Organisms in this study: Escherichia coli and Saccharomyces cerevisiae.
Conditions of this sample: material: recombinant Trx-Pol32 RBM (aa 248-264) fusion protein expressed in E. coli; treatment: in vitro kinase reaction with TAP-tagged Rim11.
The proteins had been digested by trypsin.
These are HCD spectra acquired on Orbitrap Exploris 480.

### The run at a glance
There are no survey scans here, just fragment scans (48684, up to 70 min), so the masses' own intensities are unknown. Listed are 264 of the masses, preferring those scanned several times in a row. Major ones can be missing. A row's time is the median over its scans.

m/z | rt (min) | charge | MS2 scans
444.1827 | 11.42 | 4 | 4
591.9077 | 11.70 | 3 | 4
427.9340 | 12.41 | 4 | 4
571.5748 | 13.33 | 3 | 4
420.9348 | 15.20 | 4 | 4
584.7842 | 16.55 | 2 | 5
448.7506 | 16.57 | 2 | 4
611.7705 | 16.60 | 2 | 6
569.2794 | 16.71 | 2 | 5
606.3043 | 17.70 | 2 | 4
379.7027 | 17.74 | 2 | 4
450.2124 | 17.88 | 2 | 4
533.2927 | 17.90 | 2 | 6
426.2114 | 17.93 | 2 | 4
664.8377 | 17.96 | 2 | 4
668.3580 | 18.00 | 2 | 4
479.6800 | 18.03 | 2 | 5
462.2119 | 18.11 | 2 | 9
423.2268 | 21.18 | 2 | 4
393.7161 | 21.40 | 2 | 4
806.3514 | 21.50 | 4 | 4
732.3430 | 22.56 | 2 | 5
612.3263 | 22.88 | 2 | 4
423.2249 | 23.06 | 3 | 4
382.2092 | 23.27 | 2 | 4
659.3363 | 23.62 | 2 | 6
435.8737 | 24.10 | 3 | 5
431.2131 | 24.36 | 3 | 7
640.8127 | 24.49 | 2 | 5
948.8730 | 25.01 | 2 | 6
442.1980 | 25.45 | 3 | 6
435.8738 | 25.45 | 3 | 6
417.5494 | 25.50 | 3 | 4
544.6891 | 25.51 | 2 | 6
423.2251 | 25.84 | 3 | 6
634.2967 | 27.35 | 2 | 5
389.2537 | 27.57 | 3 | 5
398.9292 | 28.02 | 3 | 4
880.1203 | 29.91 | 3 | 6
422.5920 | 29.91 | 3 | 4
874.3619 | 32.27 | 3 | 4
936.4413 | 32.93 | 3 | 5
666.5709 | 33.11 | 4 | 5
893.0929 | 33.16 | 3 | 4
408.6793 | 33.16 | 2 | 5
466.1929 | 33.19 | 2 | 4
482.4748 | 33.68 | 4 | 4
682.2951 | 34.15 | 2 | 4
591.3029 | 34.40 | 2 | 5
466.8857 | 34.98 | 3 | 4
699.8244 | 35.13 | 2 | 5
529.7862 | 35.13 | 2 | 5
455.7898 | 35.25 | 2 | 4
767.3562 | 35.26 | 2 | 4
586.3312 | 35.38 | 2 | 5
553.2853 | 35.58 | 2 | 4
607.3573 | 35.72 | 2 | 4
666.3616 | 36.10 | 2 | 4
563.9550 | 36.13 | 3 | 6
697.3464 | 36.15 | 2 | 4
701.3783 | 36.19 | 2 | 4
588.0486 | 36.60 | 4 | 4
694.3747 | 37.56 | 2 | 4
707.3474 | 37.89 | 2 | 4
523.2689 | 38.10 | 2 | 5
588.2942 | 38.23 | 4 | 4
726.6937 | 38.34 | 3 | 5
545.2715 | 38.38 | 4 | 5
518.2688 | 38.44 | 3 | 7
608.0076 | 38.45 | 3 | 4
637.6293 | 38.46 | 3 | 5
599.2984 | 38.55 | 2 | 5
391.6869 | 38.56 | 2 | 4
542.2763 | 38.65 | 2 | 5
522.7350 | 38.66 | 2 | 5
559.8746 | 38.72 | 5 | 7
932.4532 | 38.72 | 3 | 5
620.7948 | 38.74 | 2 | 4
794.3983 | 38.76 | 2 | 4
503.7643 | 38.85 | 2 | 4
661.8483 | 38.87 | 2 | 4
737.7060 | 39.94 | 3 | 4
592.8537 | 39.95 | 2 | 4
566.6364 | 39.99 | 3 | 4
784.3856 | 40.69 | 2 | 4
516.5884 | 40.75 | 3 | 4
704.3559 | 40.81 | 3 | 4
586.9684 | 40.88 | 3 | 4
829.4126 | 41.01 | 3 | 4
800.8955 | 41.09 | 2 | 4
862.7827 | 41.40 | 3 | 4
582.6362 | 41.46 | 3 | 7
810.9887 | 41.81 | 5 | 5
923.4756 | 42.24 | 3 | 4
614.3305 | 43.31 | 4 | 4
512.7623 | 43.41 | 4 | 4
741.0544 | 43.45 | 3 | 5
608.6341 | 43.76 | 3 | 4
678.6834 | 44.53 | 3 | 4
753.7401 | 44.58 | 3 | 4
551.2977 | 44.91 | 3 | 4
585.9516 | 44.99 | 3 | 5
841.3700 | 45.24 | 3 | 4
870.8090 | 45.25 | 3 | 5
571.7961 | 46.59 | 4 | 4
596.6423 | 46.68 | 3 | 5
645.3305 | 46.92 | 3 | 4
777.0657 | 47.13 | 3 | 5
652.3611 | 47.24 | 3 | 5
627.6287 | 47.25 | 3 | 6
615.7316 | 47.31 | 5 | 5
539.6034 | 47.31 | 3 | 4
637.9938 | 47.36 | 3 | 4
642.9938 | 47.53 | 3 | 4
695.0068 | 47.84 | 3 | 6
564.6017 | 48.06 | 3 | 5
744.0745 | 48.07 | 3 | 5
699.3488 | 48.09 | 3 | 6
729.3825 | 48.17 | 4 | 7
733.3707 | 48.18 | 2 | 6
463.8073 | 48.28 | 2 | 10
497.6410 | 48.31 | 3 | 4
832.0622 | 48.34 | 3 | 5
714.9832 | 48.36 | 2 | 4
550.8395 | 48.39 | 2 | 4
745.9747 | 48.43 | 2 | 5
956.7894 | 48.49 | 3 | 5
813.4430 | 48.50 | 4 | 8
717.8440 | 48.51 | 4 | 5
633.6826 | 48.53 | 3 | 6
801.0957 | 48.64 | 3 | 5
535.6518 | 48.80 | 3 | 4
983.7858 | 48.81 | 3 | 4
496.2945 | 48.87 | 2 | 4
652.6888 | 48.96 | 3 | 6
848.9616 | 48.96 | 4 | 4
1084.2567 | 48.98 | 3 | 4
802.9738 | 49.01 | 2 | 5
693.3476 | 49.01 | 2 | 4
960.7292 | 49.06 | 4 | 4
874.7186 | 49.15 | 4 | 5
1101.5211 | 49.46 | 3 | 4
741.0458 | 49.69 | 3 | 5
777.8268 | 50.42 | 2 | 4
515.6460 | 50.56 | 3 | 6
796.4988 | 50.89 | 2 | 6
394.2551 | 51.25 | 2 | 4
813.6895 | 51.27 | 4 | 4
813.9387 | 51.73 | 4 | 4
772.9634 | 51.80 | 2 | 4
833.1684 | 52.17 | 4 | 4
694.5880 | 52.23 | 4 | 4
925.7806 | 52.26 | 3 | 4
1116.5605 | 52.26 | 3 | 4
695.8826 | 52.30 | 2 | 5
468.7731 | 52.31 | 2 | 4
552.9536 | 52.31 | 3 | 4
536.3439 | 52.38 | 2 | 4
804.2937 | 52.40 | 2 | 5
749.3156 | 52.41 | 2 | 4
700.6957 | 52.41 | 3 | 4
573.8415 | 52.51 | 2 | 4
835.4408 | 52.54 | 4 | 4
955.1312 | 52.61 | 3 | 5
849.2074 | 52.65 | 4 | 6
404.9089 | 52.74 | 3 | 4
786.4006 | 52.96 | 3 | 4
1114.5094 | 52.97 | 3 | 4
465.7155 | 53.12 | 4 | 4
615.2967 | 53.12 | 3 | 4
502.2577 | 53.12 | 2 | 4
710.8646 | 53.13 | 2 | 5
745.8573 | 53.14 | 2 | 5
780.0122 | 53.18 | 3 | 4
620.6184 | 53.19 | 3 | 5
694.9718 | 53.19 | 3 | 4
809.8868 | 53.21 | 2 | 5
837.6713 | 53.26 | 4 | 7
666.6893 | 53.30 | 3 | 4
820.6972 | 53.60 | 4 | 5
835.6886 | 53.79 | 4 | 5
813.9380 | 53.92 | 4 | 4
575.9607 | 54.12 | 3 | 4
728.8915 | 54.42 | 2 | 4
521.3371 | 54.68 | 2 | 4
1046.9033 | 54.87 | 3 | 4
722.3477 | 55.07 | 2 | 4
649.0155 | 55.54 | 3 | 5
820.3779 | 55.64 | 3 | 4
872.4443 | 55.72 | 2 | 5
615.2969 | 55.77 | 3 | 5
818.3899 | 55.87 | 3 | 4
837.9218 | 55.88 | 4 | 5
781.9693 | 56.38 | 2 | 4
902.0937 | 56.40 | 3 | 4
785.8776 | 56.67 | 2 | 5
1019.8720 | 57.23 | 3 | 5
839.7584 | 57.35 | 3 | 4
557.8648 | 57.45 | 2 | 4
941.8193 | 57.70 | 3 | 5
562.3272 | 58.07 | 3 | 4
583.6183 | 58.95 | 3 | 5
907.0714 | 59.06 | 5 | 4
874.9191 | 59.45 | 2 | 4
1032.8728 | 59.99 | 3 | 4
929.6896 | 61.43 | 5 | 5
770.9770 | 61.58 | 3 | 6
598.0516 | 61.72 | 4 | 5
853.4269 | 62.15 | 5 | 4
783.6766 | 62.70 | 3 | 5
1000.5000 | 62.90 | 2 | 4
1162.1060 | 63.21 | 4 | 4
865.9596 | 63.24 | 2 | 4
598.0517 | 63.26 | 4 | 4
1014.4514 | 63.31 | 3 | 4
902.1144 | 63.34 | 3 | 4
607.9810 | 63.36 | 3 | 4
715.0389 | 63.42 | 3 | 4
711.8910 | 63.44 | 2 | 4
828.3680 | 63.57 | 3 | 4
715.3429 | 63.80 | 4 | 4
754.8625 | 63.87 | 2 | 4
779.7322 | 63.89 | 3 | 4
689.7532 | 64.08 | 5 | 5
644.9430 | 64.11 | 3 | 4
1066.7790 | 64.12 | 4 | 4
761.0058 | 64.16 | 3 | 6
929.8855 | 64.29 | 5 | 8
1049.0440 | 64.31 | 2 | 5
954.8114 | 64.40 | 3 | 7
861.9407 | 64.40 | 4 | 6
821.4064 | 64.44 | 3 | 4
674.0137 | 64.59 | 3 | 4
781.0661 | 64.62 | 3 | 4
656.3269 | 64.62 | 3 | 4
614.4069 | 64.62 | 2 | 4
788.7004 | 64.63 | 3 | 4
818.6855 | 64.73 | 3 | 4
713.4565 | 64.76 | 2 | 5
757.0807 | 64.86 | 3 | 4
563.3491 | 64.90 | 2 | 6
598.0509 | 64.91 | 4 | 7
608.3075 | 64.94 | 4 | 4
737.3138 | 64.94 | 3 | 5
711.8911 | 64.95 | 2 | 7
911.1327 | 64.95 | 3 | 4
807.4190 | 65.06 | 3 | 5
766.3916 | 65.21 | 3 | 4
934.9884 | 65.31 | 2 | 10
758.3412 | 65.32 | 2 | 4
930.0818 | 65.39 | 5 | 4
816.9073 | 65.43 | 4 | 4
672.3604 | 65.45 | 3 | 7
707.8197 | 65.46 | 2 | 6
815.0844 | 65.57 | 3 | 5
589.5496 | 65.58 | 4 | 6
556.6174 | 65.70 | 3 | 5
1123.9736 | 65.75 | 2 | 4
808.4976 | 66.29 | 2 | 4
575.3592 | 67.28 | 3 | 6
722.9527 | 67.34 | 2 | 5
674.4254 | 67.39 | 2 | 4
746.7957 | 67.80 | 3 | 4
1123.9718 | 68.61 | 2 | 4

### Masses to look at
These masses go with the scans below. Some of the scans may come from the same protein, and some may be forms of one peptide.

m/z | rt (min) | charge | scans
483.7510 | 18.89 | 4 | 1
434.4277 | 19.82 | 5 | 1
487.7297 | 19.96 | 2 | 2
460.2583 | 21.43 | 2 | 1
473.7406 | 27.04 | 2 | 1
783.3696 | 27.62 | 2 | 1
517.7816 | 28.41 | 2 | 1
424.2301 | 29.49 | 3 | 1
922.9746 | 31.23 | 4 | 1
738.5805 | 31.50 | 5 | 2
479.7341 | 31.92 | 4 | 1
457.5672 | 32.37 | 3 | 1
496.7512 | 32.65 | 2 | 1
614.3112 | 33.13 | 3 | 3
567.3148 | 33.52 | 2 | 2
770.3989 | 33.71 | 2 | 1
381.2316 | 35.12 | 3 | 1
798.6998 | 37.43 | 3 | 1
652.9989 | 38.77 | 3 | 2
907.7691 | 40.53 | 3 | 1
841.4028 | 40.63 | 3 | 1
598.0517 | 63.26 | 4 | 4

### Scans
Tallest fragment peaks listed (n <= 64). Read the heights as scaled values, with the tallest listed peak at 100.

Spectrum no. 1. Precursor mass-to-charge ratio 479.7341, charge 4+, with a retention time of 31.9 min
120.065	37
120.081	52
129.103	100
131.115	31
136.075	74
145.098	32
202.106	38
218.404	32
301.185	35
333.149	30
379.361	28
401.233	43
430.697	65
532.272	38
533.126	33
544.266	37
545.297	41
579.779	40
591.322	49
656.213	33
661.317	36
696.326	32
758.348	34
Peak annotations: y4 (532.272), y5 (661.317), b7 2+ (430.697), b9 2+ (544.266), b10 2+ (579.779)
Call: HDIEHIDLNAPEDEIR
Match probability: 0.90
Not ruled out: nothing close

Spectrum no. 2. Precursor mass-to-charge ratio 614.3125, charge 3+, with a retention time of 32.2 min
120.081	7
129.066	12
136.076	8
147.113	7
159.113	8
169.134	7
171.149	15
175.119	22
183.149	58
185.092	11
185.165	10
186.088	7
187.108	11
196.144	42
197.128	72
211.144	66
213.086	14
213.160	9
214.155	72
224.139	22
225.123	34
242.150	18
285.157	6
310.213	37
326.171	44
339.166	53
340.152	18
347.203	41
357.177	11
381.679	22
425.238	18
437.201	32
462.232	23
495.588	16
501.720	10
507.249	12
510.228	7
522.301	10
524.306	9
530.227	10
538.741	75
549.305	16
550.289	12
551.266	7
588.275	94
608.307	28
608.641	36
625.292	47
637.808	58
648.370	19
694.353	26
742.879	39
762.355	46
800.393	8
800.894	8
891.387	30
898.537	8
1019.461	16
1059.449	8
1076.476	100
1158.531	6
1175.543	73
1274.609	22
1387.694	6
Peak annotations: y1 (175.119), y3 (347.203), y4 (462.232), y5 (625.292), y6 (762.355), y6 2+ (381.679), y7 (891.387), y8 (1019.461), y8 2+ (510.228), y9 (1076.476), y9 2+ (538.741), y10 (1175.543), y10 2+ (588.275), y11 (1274.609), y11 2+ (637.808), y12 (1387.694), y12 2+ (694.353), y13 2+ (742.879), y13 3+ (495.588), y14 2+ (800.393), b2 (242.150), b3 (357.177), y8-NH3 2+ (501.720), y9-NH3 (1059.449), y9-NH3 2+ (530.227), b2-H2O (224.139), b2-NH3 (225.123), b3-H2O (339.166), b3-NH3 (340.152), b4-NH3 (437.201), b5-H2O (549.305), b5-NH3 (550.289), b6-H2O (648.370), a2 (214.155), parent-H2O 3+ (608.307), parent-NH3 3+ (608.641), int PL-CO (183.149), int DP-CO (185.092), int LV-CO (185.165), int GQ (186.088), int PL (211.144), int DP (213.086), int LV (213.160), int VGQ (285.157), int PLV (310.213), int LDP (326.171), int DPLV (425.238), immonium Y (136.076), y14 2+ isotope (800.894)
Call: QLDPLVVGQEHYDTAR
Match probability: 0.99
Not ruled out: nothing close

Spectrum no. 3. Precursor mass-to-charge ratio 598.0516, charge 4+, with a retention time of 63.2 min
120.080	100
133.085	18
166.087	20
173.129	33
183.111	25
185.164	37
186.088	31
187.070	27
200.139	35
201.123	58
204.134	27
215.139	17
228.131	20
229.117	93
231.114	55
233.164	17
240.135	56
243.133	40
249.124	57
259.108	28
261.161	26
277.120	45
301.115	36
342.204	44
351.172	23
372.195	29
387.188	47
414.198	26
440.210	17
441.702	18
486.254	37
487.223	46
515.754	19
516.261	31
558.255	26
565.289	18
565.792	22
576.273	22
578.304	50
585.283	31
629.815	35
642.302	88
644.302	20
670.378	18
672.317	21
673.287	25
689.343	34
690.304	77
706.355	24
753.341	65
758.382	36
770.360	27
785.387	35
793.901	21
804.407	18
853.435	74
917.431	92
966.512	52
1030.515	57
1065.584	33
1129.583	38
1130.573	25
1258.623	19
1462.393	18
Peak annotations: no ion series assigned
Call: unidentified

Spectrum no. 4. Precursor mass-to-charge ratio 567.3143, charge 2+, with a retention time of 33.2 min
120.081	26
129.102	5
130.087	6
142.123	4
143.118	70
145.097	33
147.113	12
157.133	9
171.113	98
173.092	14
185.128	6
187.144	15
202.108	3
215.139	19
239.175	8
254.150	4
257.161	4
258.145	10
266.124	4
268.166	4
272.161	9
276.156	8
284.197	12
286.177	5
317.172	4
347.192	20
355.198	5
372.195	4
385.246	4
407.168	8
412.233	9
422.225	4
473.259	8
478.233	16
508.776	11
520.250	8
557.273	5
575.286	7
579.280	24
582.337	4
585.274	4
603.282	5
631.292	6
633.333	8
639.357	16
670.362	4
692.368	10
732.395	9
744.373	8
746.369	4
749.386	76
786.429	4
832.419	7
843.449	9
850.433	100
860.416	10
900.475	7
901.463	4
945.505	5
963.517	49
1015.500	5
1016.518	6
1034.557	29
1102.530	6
Peak annotations: y1 (147.113), y2 (276.156), y3 (347.192), y4 (478.233), y5 (579.280), y6 (692.368), y7 (749.386), y8 (850.433), y9 (963.517), y10 (1034.557), b2 (171.113), b3 (284.197), b4 (385.246), y1-H2O (129.102), y1-NH3 (130.087), y2-H2O (258.145), y8-H2O (832.419), y9-H2O (945.505), y9-H2O 2+ (473.259), y10-H2O 2+ (508.776), a2 (143.118), int AL-CO (157.133), int AL (185.128), int LT-CO (187.144), int LT (215.139), int LTG-H2O (254.150), int ALT-H2O (268.166), int LTG (272.161), int ALT (286.177)
Call: VALTGLTMAEK
Match probability: 0.99
Not ruled out: nothing close

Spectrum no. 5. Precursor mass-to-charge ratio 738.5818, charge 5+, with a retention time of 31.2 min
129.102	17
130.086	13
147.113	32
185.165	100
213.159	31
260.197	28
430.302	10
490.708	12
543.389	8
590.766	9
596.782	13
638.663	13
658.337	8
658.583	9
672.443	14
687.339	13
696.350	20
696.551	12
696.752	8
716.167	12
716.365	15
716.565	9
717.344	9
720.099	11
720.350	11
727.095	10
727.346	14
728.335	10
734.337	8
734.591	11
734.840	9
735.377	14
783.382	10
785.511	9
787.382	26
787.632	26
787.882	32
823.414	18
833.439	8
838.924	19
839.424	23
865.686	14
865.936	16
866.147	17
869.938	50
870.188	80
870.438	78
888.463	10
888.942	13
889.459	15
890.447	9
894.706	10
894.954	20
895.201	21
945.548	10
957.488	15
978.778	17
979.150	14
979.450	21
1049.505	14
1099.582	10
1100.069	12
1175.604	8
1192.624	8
Peak annotations: y1 (147.113), y2 (260.197), y4 (430.302), y5 (543.389), y7 (785.511), y8 (945.548), y10 (1175.604), y14 2+ (838.924), y15 2+ (888.463), y19 2+ (1099.582), y21 2+ (1192.624), b2 (213.159), b10 2+ (596.782), b17 2+ (957.488), b17 3+ (638.663), b27 3+ (1049.505), y1-H2O (129.102), y1-NH3 (130.086), b15-H2O 2+ (823.414), a2 (185.165), y14 2+ isotope (839.424)
Call: IVSTQHHHHDLSVATLHVHINHDDC[Carbamidomethyl]LEIAVLK
Match probability: 0.90
Not ruled out: nothing close

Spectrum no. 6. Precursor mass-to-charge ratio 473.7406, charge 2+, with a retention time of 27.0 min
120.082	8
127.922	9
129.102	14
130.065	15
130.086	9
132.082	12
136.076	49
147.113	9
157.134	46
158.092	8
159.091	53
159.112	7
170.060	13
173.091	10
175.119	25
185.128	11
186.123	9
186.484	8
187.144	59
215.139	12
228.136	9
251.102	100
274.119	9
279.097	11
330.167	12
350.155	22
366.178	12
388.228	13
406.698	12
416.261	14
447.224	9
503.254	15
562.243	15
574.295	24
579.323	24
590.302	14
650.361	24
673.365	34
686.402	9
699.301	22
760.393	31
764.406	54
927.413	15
Peak annotations: y1 (175.119), y3 (388.228), y4 (503.254), y5 (574.295), y6 (673.365), y7 (760.393), b2 (274.119), y1-NH3 (158.092), immonium W (159.091)
Call: WSVADNVR
Match probability: 0.99
Not ruled out: nothing close

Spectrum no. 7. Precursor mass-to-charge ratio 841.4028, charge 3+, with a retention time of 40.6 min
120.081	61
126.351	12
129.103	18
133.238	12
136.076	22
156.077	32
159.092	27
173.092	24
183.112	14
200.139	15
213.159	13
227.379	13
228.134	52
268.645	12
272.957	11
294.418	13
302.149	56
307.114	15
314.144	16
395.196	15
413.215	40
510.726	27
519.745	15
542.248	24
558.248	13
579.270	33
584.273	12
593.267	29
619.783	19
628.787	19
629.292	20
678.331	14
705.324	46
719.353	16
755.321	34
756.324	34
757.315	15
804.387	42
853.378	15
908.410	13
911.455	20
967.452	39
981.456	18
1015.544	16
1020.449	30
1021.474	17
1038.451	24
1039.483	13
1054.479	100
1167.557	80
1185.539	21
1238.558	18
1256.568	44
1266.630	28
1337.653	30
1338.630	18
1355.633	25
Peak annotations: y3 (413.215), y4 (542.248), y5 (705.324), y6 (804.387), y7 (967.452), y8 (1054.479), y9 (1167.557), y10 (1266.630), y11 (1337.653), b5 (558.248), b8 (853.378), b9 (981.456), b10 (1038.451), b11 (1185.539), b11 2+ (593.267), b12 (1256.568), b12 2+ (628.787), b13 (1355.633), b13 2+ (678.331), y1-H2O (129.103), y3-H2O (395.196), b10-H2O (1020.449), b10-H2O 2+ (510.726), b11-H2O 2+ (584.273), b12-H2O (1238.558), b12-H2O 2+ (619.783), b13-NH3 (1338.630), a2 (173.092), int VL (213.159), immonium F (120.081), immonium Y (136.076), b12 2+ isotope (629.292)
Call: EATQQHGTQGFAVLSYVYEHEK
Match probability: 0.99
Not ruled out: nothing close

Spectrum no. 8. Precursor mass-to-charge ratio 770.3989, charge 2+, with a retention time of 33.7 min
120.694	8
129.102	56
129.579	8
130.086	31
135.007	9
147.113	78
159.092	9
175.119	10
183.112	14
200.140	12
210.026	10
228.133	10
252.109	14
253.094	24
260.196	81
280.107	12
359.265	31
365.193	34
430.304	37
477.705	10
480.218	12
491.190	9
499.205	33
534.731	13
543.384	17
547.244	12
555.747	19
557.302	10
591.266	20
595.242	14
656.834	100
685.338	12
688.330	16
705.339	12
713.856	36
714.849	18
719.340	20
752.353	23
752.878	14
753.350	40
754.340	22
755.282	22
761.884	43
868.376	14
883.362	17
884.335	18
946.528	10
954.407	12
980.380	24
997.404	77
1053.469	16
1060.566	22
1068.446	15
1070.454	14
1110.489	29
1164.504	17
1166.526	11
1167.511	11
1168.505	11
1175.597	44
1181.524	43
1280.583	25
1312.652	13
Against scan 5, the neutral mass is about 2149.09 Da lighter. Shared peaks include scan 5's y1, y2, y4, y5 and y10.
Peak annotations: y1 (147.113), y2 (260.196), y3 (359.265), y4 (430.304), y5 (543.384), y9 (1060.566), y10 (1175.597), y11 (1312.652), y11 2+ (656.834), y12 2+ (713.856), b2 (228.133), b3 (365.193), b4 (480.218), b5 (595.242), b6 (755.282), b8 (997.404), b8 2+ (499.205), b9 (1110.489), b9 2+ (555.747), b10 (1181.524), b10 2+ (591.266), b11 (1280.583), y1-H2O (129.102), y1-NH3 (130.086), y12-NH3 2+ (705.339), b8-NH3 (980.380), b9-NH3 2+ (547.244), b10-NH3 (1164.504), b12-H2O 2+ (688.330), a2 (200.140), parent-NH3 2+ (761.884), int NH (252.109), int HD (253.094)
Call: INHDDC[Carbamidomethyl]LEIAVLK
Match probability: 0.99
Not ruled out: nothing close

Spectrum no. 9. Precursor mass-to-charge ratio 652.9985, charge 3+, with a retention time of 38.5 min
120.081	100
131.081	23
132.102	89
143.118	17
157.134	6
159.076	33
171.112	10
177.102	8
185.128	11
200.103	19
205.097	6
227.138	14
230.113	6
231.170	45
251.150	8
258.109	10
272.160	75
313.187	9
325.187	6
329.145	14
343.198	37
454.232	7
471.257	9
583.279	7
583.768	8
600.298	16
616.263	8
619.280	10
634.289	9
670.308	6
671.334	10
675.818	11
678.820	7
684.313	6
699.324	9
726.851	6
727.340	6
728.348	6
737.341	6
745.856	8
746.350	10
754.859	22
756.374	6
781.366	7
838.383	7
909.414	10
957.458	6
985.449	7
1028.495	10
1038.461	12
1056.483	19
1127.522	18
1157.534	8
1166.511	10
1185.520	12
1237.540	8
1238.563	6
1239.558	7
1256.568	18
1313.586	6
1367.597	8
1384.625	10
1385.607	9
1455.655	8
Peak annotations: y1 (132.102), y2 (231.170), b2 (159.076), b3 (272.160), b4 (343.198), b5 (471.257), b6 (600.298), b7 (671.334), b10 (1028.495), b11 2+ (583.279), b15 2+ (754.859), b4-H2O (325.187), b5-NH3 (454.232), b15-H2O 2+ (745.856), b15-NH3 2+ (746.350), a2 (131.081), int AV-CO (143.118), int AL-CO (157.134), int AV (171.112), int GF-CO (177.102), int AL (185.128), int AQ (200.103), int GF (205.097), int TQ (230.113), int QE (258.109), int LAQ (313.187), int AQE (329.145), immonium F (120.081)
Call: SALAQEATQQHGTQGFAVL
Match probability: 0.99
Not ruled out: nothing close

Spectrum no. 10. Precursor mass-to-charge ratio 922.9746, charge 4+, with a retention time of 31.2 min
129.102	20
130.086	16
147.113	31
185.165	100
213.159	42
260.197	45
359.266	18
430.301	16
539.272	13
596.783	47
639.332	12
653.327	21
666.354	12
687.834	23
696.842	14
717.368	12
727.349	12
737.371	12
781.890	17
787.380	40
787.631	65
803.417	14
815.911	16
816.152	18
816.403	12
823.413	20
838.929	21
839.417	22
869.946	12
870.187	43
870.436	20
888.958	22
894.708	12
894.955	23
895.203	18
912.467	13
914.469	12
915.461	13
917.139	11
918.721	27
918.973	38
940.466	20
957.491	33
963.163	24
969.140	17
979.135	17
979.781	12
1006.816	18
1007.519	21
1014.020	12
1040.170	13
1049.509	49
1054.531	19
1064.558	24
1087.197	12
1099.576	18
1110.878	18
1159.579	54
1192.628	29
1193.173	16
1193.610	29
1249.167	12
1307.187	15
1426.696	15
The same neutral mass as scan 5, in a different charge state and at about the same time. Shared peaks include scan 5's b17 2+, b27 3+, y1, y2, y4, y14 2+, y19 2+ and y21 2+.
Peak annotations: y1 (147.113), y2 (260.197), y3 (359.266), y4 (430.301), y12 (1426.696), y14 2+ (838.929), y19 2+ (1099.576), y21 2+ (1192.628), y22 2+ (1249.167), y24 3+ (917.139), y30 3+ (1159.579), y31 4+ (894.708), b2 (213.159), b6 (666.354), b7 (803.417), b8 (940.466), b9 2+ (539.272), b10 2+ (596.783), b11 2+ (653.327), b12 2+ (696.842), b14 2+ (781.890), b16 2+ (888.958), b17 2+ (957.491), b19 3+ (717.368), b24 3+ (915.461), b27 3+ (1049.509), b28 3+ (1087.197), b29 3+ (1110.878), y1-H2O (129.102), y1-NH3 (130.086), b12-H2O 2+ (687.834), b13-H2O 2+ (737.371), b15-H2O 2+ (823.413), a2 (185.165), parent-NH3 4+ (918.721), y31 4+ isotope (894.955), y31 4+ 2nd isotope (895.203), parent-NH3 4+ isotope (918.973)
Call: IVSTQHHHHDLSVATLHVHINHDDC[Carbamidomethyl]LEIAVLK
Match probability: 0.99
Not ruled out: nothing close

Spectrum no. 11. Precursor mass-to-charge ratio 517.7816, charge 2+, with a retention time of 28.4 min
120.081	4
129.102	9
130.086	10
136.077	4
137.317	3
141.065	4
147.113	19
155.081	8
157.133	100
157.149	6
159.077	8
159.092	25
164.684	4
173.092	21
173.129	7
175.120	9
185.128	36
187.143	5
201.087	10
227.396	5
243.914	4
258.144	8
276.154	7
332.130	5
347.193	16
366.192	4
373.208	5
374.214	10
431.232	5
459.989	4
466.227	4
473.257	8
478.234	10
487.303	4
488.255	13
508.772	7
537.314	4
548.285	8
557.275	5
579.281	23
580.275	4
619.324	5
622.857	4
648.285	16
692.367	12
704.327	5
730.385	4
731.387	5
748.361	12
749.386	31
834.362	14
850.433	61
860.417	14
Relative to scan 4, this peptide measures about 99.07 Da lighter. Recurring here: that scan's y1, y2, y3, y4, y5, y6, y7 and y8. Moved by the same mass: that scan's b3 to 185.128 (b2 here).
Peak annotations: y1 (147.113), y2 (276.154), y3 (347.193), y4 (478.234), y5 (579.281), y6 (692.367), y7 (749.386), y8 (850.433), b2 (185.128), y1-H2O (129.102), y1-NH3 (130.086), y2-H2O (258.144), y7-H2O 2+ (366.192), y9-H2O 2+ (473.257), a2 (157.133), parent-H2O 2+ (508.772), int TG-H2O (141.065), int TG (159.077), int AE-CO (173.092), int AE (201.087), int MAE (332.130), int TGLT (373.208)
Call: ALTGLTMAEK
Match probability: 0.99
Not ruled out: nothing close

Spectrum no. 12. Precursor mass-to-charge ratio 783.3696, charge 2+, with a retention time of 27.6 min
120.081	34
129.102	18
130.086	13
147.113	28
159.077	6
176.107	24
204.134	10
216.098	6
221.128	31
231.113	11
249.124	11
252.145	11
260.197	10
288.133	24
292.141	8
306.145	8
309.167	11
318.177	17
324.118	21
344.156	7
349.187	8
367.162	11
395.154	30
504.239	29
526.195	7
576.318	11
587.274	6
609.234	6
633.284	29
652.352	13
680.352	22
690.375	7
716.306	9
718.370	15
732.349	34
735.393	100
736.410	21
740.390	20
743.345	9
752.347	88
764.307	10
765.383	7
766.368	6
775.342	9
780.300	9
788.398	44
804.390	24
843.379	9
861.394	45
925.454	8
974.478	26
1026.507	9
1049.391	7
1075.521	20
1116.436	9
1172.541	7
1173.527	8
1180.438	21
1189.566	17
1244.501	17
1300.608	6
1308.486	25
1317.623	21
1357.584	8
Peak annotations: y1 (147.113), y2 (204.134), y3 (318.177), y5 (504.239), y6 (633.284), y7 (732.349), y8 (861.394), y9 (974.478), y10 (1075.521), y11 (1189.566), y13 (1317.623), b2 (249.124), b3 (306.145), y1-H2O (129.102), y1-NH3 (130.086), y8-H2O (843.379), y11-NH3 (1172.541), y13-NH3 (1300.608), b2-H2O (231.113), b3-H2O (288.133), a2 (221.128), int TGAN (344.156), immonium F (120.081)
Call: FTGANTLEVEGENGK
Match probability: 0.90
Not ruled out: nothing close

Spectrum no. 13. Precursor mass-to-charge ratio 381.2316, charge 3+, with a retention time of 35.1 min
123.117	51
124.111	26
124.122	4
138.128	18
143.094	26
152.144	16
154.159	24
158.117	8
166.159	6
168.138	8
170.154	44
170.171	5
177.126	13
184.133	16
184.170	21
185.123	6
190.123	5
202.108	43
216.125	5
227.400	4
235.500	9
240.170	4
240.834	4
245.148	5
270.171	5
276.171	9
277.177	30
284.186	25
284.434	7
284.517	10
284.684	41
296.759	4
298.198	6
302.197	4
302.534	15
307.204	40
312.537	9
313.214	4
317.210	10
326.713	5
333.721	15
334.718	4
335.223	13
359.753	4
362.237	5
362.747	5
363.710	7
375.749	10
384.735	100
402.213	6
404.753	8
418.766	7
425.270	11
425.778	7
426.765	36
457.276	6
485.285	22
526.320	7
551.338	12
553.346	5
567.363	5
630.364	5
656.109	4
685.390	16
Peak annotations: y7-H2O 2+ (384.735)
Call: IELELKNIGL
Match probability: 0.30
Not ruled out: anything else 0.70

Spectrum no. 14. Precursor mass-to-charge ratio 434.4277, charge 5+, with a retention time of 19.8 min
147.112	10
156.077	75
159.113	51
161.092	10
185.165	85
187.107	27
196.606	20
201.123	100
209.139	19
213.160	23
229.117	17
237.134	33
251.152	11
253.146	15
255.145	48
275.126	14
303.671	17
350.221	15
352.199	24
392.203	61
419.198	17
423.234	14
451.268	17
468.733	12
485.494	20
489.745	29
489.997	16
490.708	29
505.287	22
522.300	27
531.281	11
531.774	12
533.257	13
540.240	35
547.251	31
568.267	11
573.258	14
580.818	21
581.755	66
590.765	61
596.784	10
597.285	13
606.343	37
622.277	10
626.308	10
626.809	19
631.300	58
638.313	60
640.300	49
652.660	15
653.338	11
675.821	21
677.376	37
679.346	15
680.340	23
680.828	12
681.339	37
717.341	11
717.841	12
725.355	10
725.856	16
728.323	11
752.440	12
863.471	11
Against scan 10, the neutral mass is about 1520.77 Da lighter. Recurring here: that scan's b2 and b10 2+. Moved by the same mass, divided by the ion's charge: that scan's y30 3+ to 652.660 (y17 3+ here).
Peak annotations: y1 (156.077), y2 (255.145), y3 (392.203), y3 2+ (196.606), y4 (505.287), y4 2+ (253.146), y5 (606.343), y5 2+ (303.671), y6 (677.376), y8 (863.471), y17 3+ (652.660), b2 (213.160), b10 2+ (596.784), y2-H2O (237.134), y8-H2O 2+ (423.234), a2 (185.165), int LHV (350.221), int TLH (352.199), int TLHV (451.268), int QHHH (540.240), b10 2+ isotope (597.285)
Call: IVSTQHHHHDLSVATLHVH
Match probability: 0.99
Not ruled out: nothing close

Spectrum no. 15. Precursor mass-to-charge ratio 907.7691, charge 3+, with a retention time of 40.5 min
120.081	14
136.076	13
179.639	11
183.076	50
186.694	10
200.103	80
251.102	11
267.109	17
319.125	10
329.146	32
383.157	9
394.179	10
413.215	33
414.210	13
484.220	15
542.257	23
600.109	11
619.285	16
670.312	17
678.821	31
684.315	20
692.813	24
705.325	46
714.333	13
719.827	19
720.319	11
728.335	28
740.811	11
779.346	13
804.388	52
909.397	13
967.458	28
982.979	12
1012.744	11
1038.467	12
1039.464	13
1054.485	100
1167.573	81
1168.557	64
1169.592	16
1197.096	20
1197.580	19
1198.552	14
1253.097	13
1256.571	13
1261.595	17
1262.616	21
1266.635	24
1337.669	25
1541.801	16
Compared with scan 7, the neutral mass is about 199.10 Da heavier. Shared peaks include that scan's y4, y5, y6, y7, y8, y9, y10 and y11. Shifted by that mass, divided by the ion's charge: scan 7's b11 2+ to 692.813 (b13 2+ here), b12 2+ to 728.335 (b14 2+ here).
Peak annotations: y3 (413.215), y4 (542.257), y5 (705.325), y6 (804.388), y7 (967.458), y8 (1054.485), y9 (1167.573), y10 (1266.635), y11 (1337.669), y17 2+ (982.979), y21 2+ (1197.096), y22 2+ (1261.595), b2 (200.103), b3 (329.146), b12 2+ (619.285), b13 2+ (692.813), b14 2+ (728.335), y6-NH3 2+ (394.179), y22-NH3 2+ (1253.097), b2-NH3 (183.076), b4-NH3 (383.157), b13-NH3 2+ (684.315), b14-NH3 2+ (719.827), int SY (251.102), int EH (267.109), immonium F (120.081), immonium Y (136.076)
Call: AQEATQQHGTQGFAVLSYVYEHEK
Match probability: 0.99
Not ruled out: nothing close

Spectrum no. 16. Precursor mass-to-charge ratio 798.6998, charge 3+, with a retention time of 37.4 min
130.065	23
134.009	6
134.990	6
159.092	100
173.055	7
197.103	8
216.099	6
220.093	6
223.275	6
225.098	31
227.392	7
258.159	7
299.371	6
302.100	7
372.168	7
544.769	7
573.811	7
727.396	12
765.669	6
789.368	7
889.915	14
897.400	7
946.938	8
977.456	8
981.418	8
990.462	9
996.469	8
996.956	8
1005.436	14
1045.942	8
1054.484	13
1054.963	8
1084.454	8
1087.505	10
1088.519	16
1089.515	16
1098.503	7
Peak annotations: no ion series assigned
Call: unidentified

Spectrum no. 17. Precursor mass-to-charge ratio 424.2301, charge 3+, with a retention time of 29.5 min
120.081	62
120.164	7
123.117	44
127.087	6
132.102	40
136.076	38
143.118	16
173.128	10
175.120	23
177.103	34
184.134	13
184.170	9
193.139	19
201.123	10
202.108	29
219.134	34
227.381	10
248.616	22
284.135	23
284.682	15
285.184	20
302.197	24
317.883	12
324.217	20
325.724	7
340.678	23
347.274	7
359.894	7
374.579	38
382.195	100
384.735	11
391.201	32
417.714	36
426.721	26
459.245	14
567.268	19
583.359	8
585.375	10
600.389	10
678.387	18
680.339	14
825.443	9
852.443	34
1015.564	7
Peak annotations: y1 (132.102), y2 (219.134), b4 2+ (248.616), b5 (567.268), b5 2+ (284.135), b6 (680.339), b6 2+ (340.678), b7 2+ (391.201), b8 (852.443), b8 2+ (426.721), y2-H2O (201.123), b7-H2O 2+ (382.195), b8-H2O 2+ (417.714)
Call: RSHDALTAVTSL
Match probability: 0.99
Not ruled out: nothing close

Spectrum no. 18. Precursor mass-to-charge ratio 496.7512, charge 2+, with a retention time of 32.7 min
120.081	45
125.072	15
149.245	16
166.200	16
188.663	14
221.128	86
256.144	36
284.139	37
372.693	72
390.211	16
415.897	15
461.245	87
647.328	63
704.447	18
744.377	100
Peak annotations: y4 (390.211), y5 (461.245), y6 (647.328), y7 (744.377), y7 2+ (372.693), a2 (221.128), int PW-CO (256.144), int PW (284.139), immonium F (120.081)
Call: TFPWAASGR
Match probability: 0.99
Not ruled out: nothing close

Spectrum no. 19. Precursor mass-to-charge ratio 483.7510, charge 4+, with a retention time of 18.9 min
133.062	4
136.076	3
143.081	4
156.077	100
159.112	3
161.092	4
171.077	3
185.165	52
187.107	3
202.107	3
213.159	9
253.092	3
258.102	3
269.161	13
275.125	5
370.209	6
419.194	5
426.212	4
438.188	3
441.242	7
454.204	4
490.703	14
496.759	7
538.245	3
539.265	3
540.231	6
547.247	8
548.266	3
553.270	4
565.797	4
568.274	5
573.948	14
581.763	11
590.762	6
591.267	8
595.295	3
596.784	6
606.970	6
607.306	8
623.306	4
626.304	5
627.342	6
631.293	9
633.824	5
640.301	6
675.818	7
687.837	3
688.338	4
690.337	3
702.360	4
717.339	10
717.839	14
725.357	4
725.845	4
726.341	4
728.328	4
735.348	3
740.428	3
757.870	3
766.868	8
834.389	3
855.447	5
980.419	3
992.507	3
Compared with scan 14, this peptide measures about 236.13 Da lighter. Shared peaks include that scan's b2, b10 2+ and y1. Moved by the same mass, divided by the ion's charge: scan 14's y4 to 269.161 (y2 here), y5 to 370.209 (y3 here), y6 to 441.242 (y4 here), y8 to 627.342 (y6 here), y17 3+ to 573.948 (y15 3+ here).
Peak annotations: y1 (156.077), y2 (269.161), y3 (370.209), y4 (441.242), y6 (627.342), y7 (740.428), y8 (855.447), y9 (992.507), y9 2+ (496.759), y11 2+ (633.824), y12 2+ (702.360), y15 3+ (573.948), y16 3+ (606.970), b2 (213.159), b9 2+ (539.265), b10 2+ (596.784), y13-NH3 2+ (757.870), b12-H2O 2+ (687.837), b12-NH3 2+ (688.338), a2 (185.165), int VS-CO (159.112), int VS (187.107), int HD (253.092), int HH (275.125), int STQH (454.204), y16 3+ isotope (607.306)
Call: IVSTQHHHHDLSVATLH
Match probability: 0.99
Not ruled out: nothing close

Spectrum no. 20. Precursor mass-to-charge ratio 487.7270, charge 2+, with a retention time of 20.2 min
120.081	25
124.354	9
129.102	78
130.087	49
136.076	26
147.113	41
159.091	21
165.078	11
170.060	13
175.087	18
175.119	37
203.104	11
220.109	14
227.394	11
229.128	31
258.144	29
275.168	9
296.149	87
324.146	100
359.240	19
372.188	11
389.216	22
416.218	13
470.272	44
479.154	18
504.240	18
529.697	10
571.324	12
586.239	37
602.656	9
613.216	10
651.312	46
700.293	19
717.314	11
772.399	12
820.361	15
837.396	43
Peak annotations: y1 (147.113), y2 (275.168), y3 (389.216), y4 (504.240), y5 (651.312), y6 (837.396), b2 (324.146), b4 (586.239), b5 (700.293), y1-H2O (129.102), y1-NH3 (130.087), y2-NH3 (258.144), y3-NH3 (372.188), y6-NH3 (820.361), a2 (296.149), immonium F (120.081), immonium W (159.091)
Call: HWFDNQK
Match probability: 0.99
Not ruled out: nothing close

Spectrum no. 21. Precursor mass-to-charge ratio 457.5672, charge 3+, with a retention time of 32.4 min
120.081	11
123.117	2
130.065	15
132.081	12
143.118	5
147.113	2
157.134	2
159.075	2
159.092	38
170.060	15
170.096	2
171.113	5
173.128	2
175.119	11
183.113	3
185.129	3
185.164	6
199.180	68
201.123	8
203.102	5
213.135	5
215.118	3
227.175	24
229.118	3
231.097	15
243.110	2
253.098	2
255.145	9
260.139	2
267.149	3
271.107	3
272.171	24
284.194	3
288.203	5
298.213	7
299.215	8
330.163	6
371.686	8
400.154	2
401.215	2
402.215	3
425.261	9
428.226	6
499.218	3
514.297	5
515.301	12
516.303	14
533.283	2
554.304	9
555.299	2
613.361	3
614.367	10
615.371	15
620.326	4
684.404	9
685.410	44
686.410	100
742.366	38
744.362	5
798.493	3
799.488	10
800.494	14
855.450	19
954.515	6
Peak annotations: y1 (175.119), y2 (288.203), y3 (425.261), y3 2+ (213.135), y4 (554.304), y6 (742.366), y6 2+ (371.686), y7 (855.450), y7 2+ (428.226), y8 (954.515), y9-H2O 2+ (533.283), a2 (260.139), int TEV (330.163), immonium W (159.092)
Call: WTEVIGMEHIR
Match probability: 0.99
Not ruled out: nothing close

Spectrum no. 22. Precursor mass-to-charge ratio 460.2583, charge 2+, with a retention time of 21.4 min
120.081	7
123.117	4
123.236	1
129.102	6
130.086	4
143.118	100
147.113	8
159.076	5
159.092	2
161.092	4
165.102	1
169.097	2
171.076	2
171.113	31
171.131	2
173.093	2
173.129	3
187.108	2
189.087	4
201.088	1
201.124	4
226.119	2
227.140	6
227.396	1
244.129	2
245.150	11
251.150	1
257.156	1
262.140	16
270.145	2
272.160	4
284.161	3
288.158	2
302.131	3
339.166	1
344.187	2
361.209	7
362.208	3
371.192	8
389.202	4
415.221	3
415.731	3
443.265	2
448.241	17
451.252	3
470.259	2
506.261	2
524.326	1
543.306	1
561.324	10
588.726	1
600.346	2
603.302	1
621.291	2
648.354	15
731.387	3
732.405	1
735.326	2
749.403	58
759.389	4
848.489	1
Peak annotations: y1 (147.113), y2 (262.140), y3 (361.209), y4 (448.241), y5 (561.324), y6 (648.354), y7 (749.403), b2 (171.113), b3 (272.160), y1-H2O (129.102), y1-NH3 (130.086), y2-H2O (244.129), y7-H2O (731.387), y8-H2O 2+ (415.731), a2 (143.118), parent-H2O 2+ (451.252), int TS-CO (161.092), int SV-H2O (169.097), int TS-H2O (171.076), int VT-CO (173.129), int SV (187.108), int TS (189.087), int VT (201.124), int VTS-H2O (270.145), int VTS (288.158), int TSLS (389.202), int LSVD (415.221)
Call: AVTSLSVDK
Match probability: 0.99
Not ruled out: nothing close

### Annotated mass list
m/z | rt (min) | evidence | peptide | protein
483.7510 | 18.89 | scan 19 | IVSTQHHHHDLSVATLH | nikR
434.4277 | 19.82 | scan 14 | IVSTQHHHHDLSVATLHVH | nikR
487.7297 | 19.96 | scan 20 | HWFDNQK | amiA
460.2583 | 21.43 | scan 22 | AVTSLSVDK | rpmF
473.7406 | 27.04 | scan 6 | WSVADNVR | usg
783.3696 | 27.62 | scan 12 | FTGANTLEVEGENGK | lpdA
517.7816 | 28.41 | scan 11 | ALTGLTMAEK | atpD
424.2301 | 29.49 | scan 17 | RSHDALTAVTSL | rpmF
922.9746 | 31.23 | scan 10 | IVSTQHHHHDLSVATLHVHINHDDC[Carbamidomethyl]LEIAVLK | nikR
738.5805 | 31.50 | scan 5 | IVSTQHHHHDLSVATLHVHINHDDC[Carbamidomethyl]LEIAVLK | nikR
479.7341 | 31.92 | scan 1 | HDIEHIDLNAPEDEIR | yegH
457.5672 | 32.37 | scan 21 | WTEVIGMEHIR | lpxL
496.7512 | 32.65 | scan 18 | TFPWAASGR | lpdA
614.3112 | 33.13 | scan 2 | QLDPLVVGQEHYDTAR | atpD
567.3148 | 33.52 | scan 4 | VALTGLTMAEK | atpD
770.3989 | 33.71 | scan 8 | INHDDC[Carbamidomethyl]LEIAVLK | nikR
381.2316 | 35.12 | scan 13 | IELELKNIGL (only a guess) | -
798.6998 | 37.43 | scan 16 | no label | -
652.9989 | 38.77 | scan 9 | SALAQEATQQHGTQGFAVL | nikR
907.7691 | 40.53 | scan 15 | AQEATQQHGTQGFAVLSYVYEHEK | nikR
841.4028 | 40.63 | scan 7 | EATQQHGTQGFAVLSYVYEHEK | nikR
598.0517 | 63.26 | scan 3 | no label | -

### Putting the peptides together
- Scans 2, 4 and 11: 3 peptides of ATP synthase subunit beta (atpD, P0ABB6). These scans cover residues 220-230 and 344-359 of its 460 residues.
- Scans 5, 7, 8, 9, 10, 14, 15 and 19: 7 peptides of Nickel-responsive regulator (nikR, P0A6Z8). These scans cover residues 38-64 and 71-102 of its 133 residues.
- Scans 12 and 18: 2 peptides of Dihydrolipoyl dehydrogenase (lpdA, P0A9P2). These scans cover residues 119-133 and 378-386 of its 474 residues.
- Scans 17 and 22: 2 peptides of Large ribosomal subunit protein bL32 (rpmF, P0A7N5). These scans cover residues 17-32 of its 57 residues.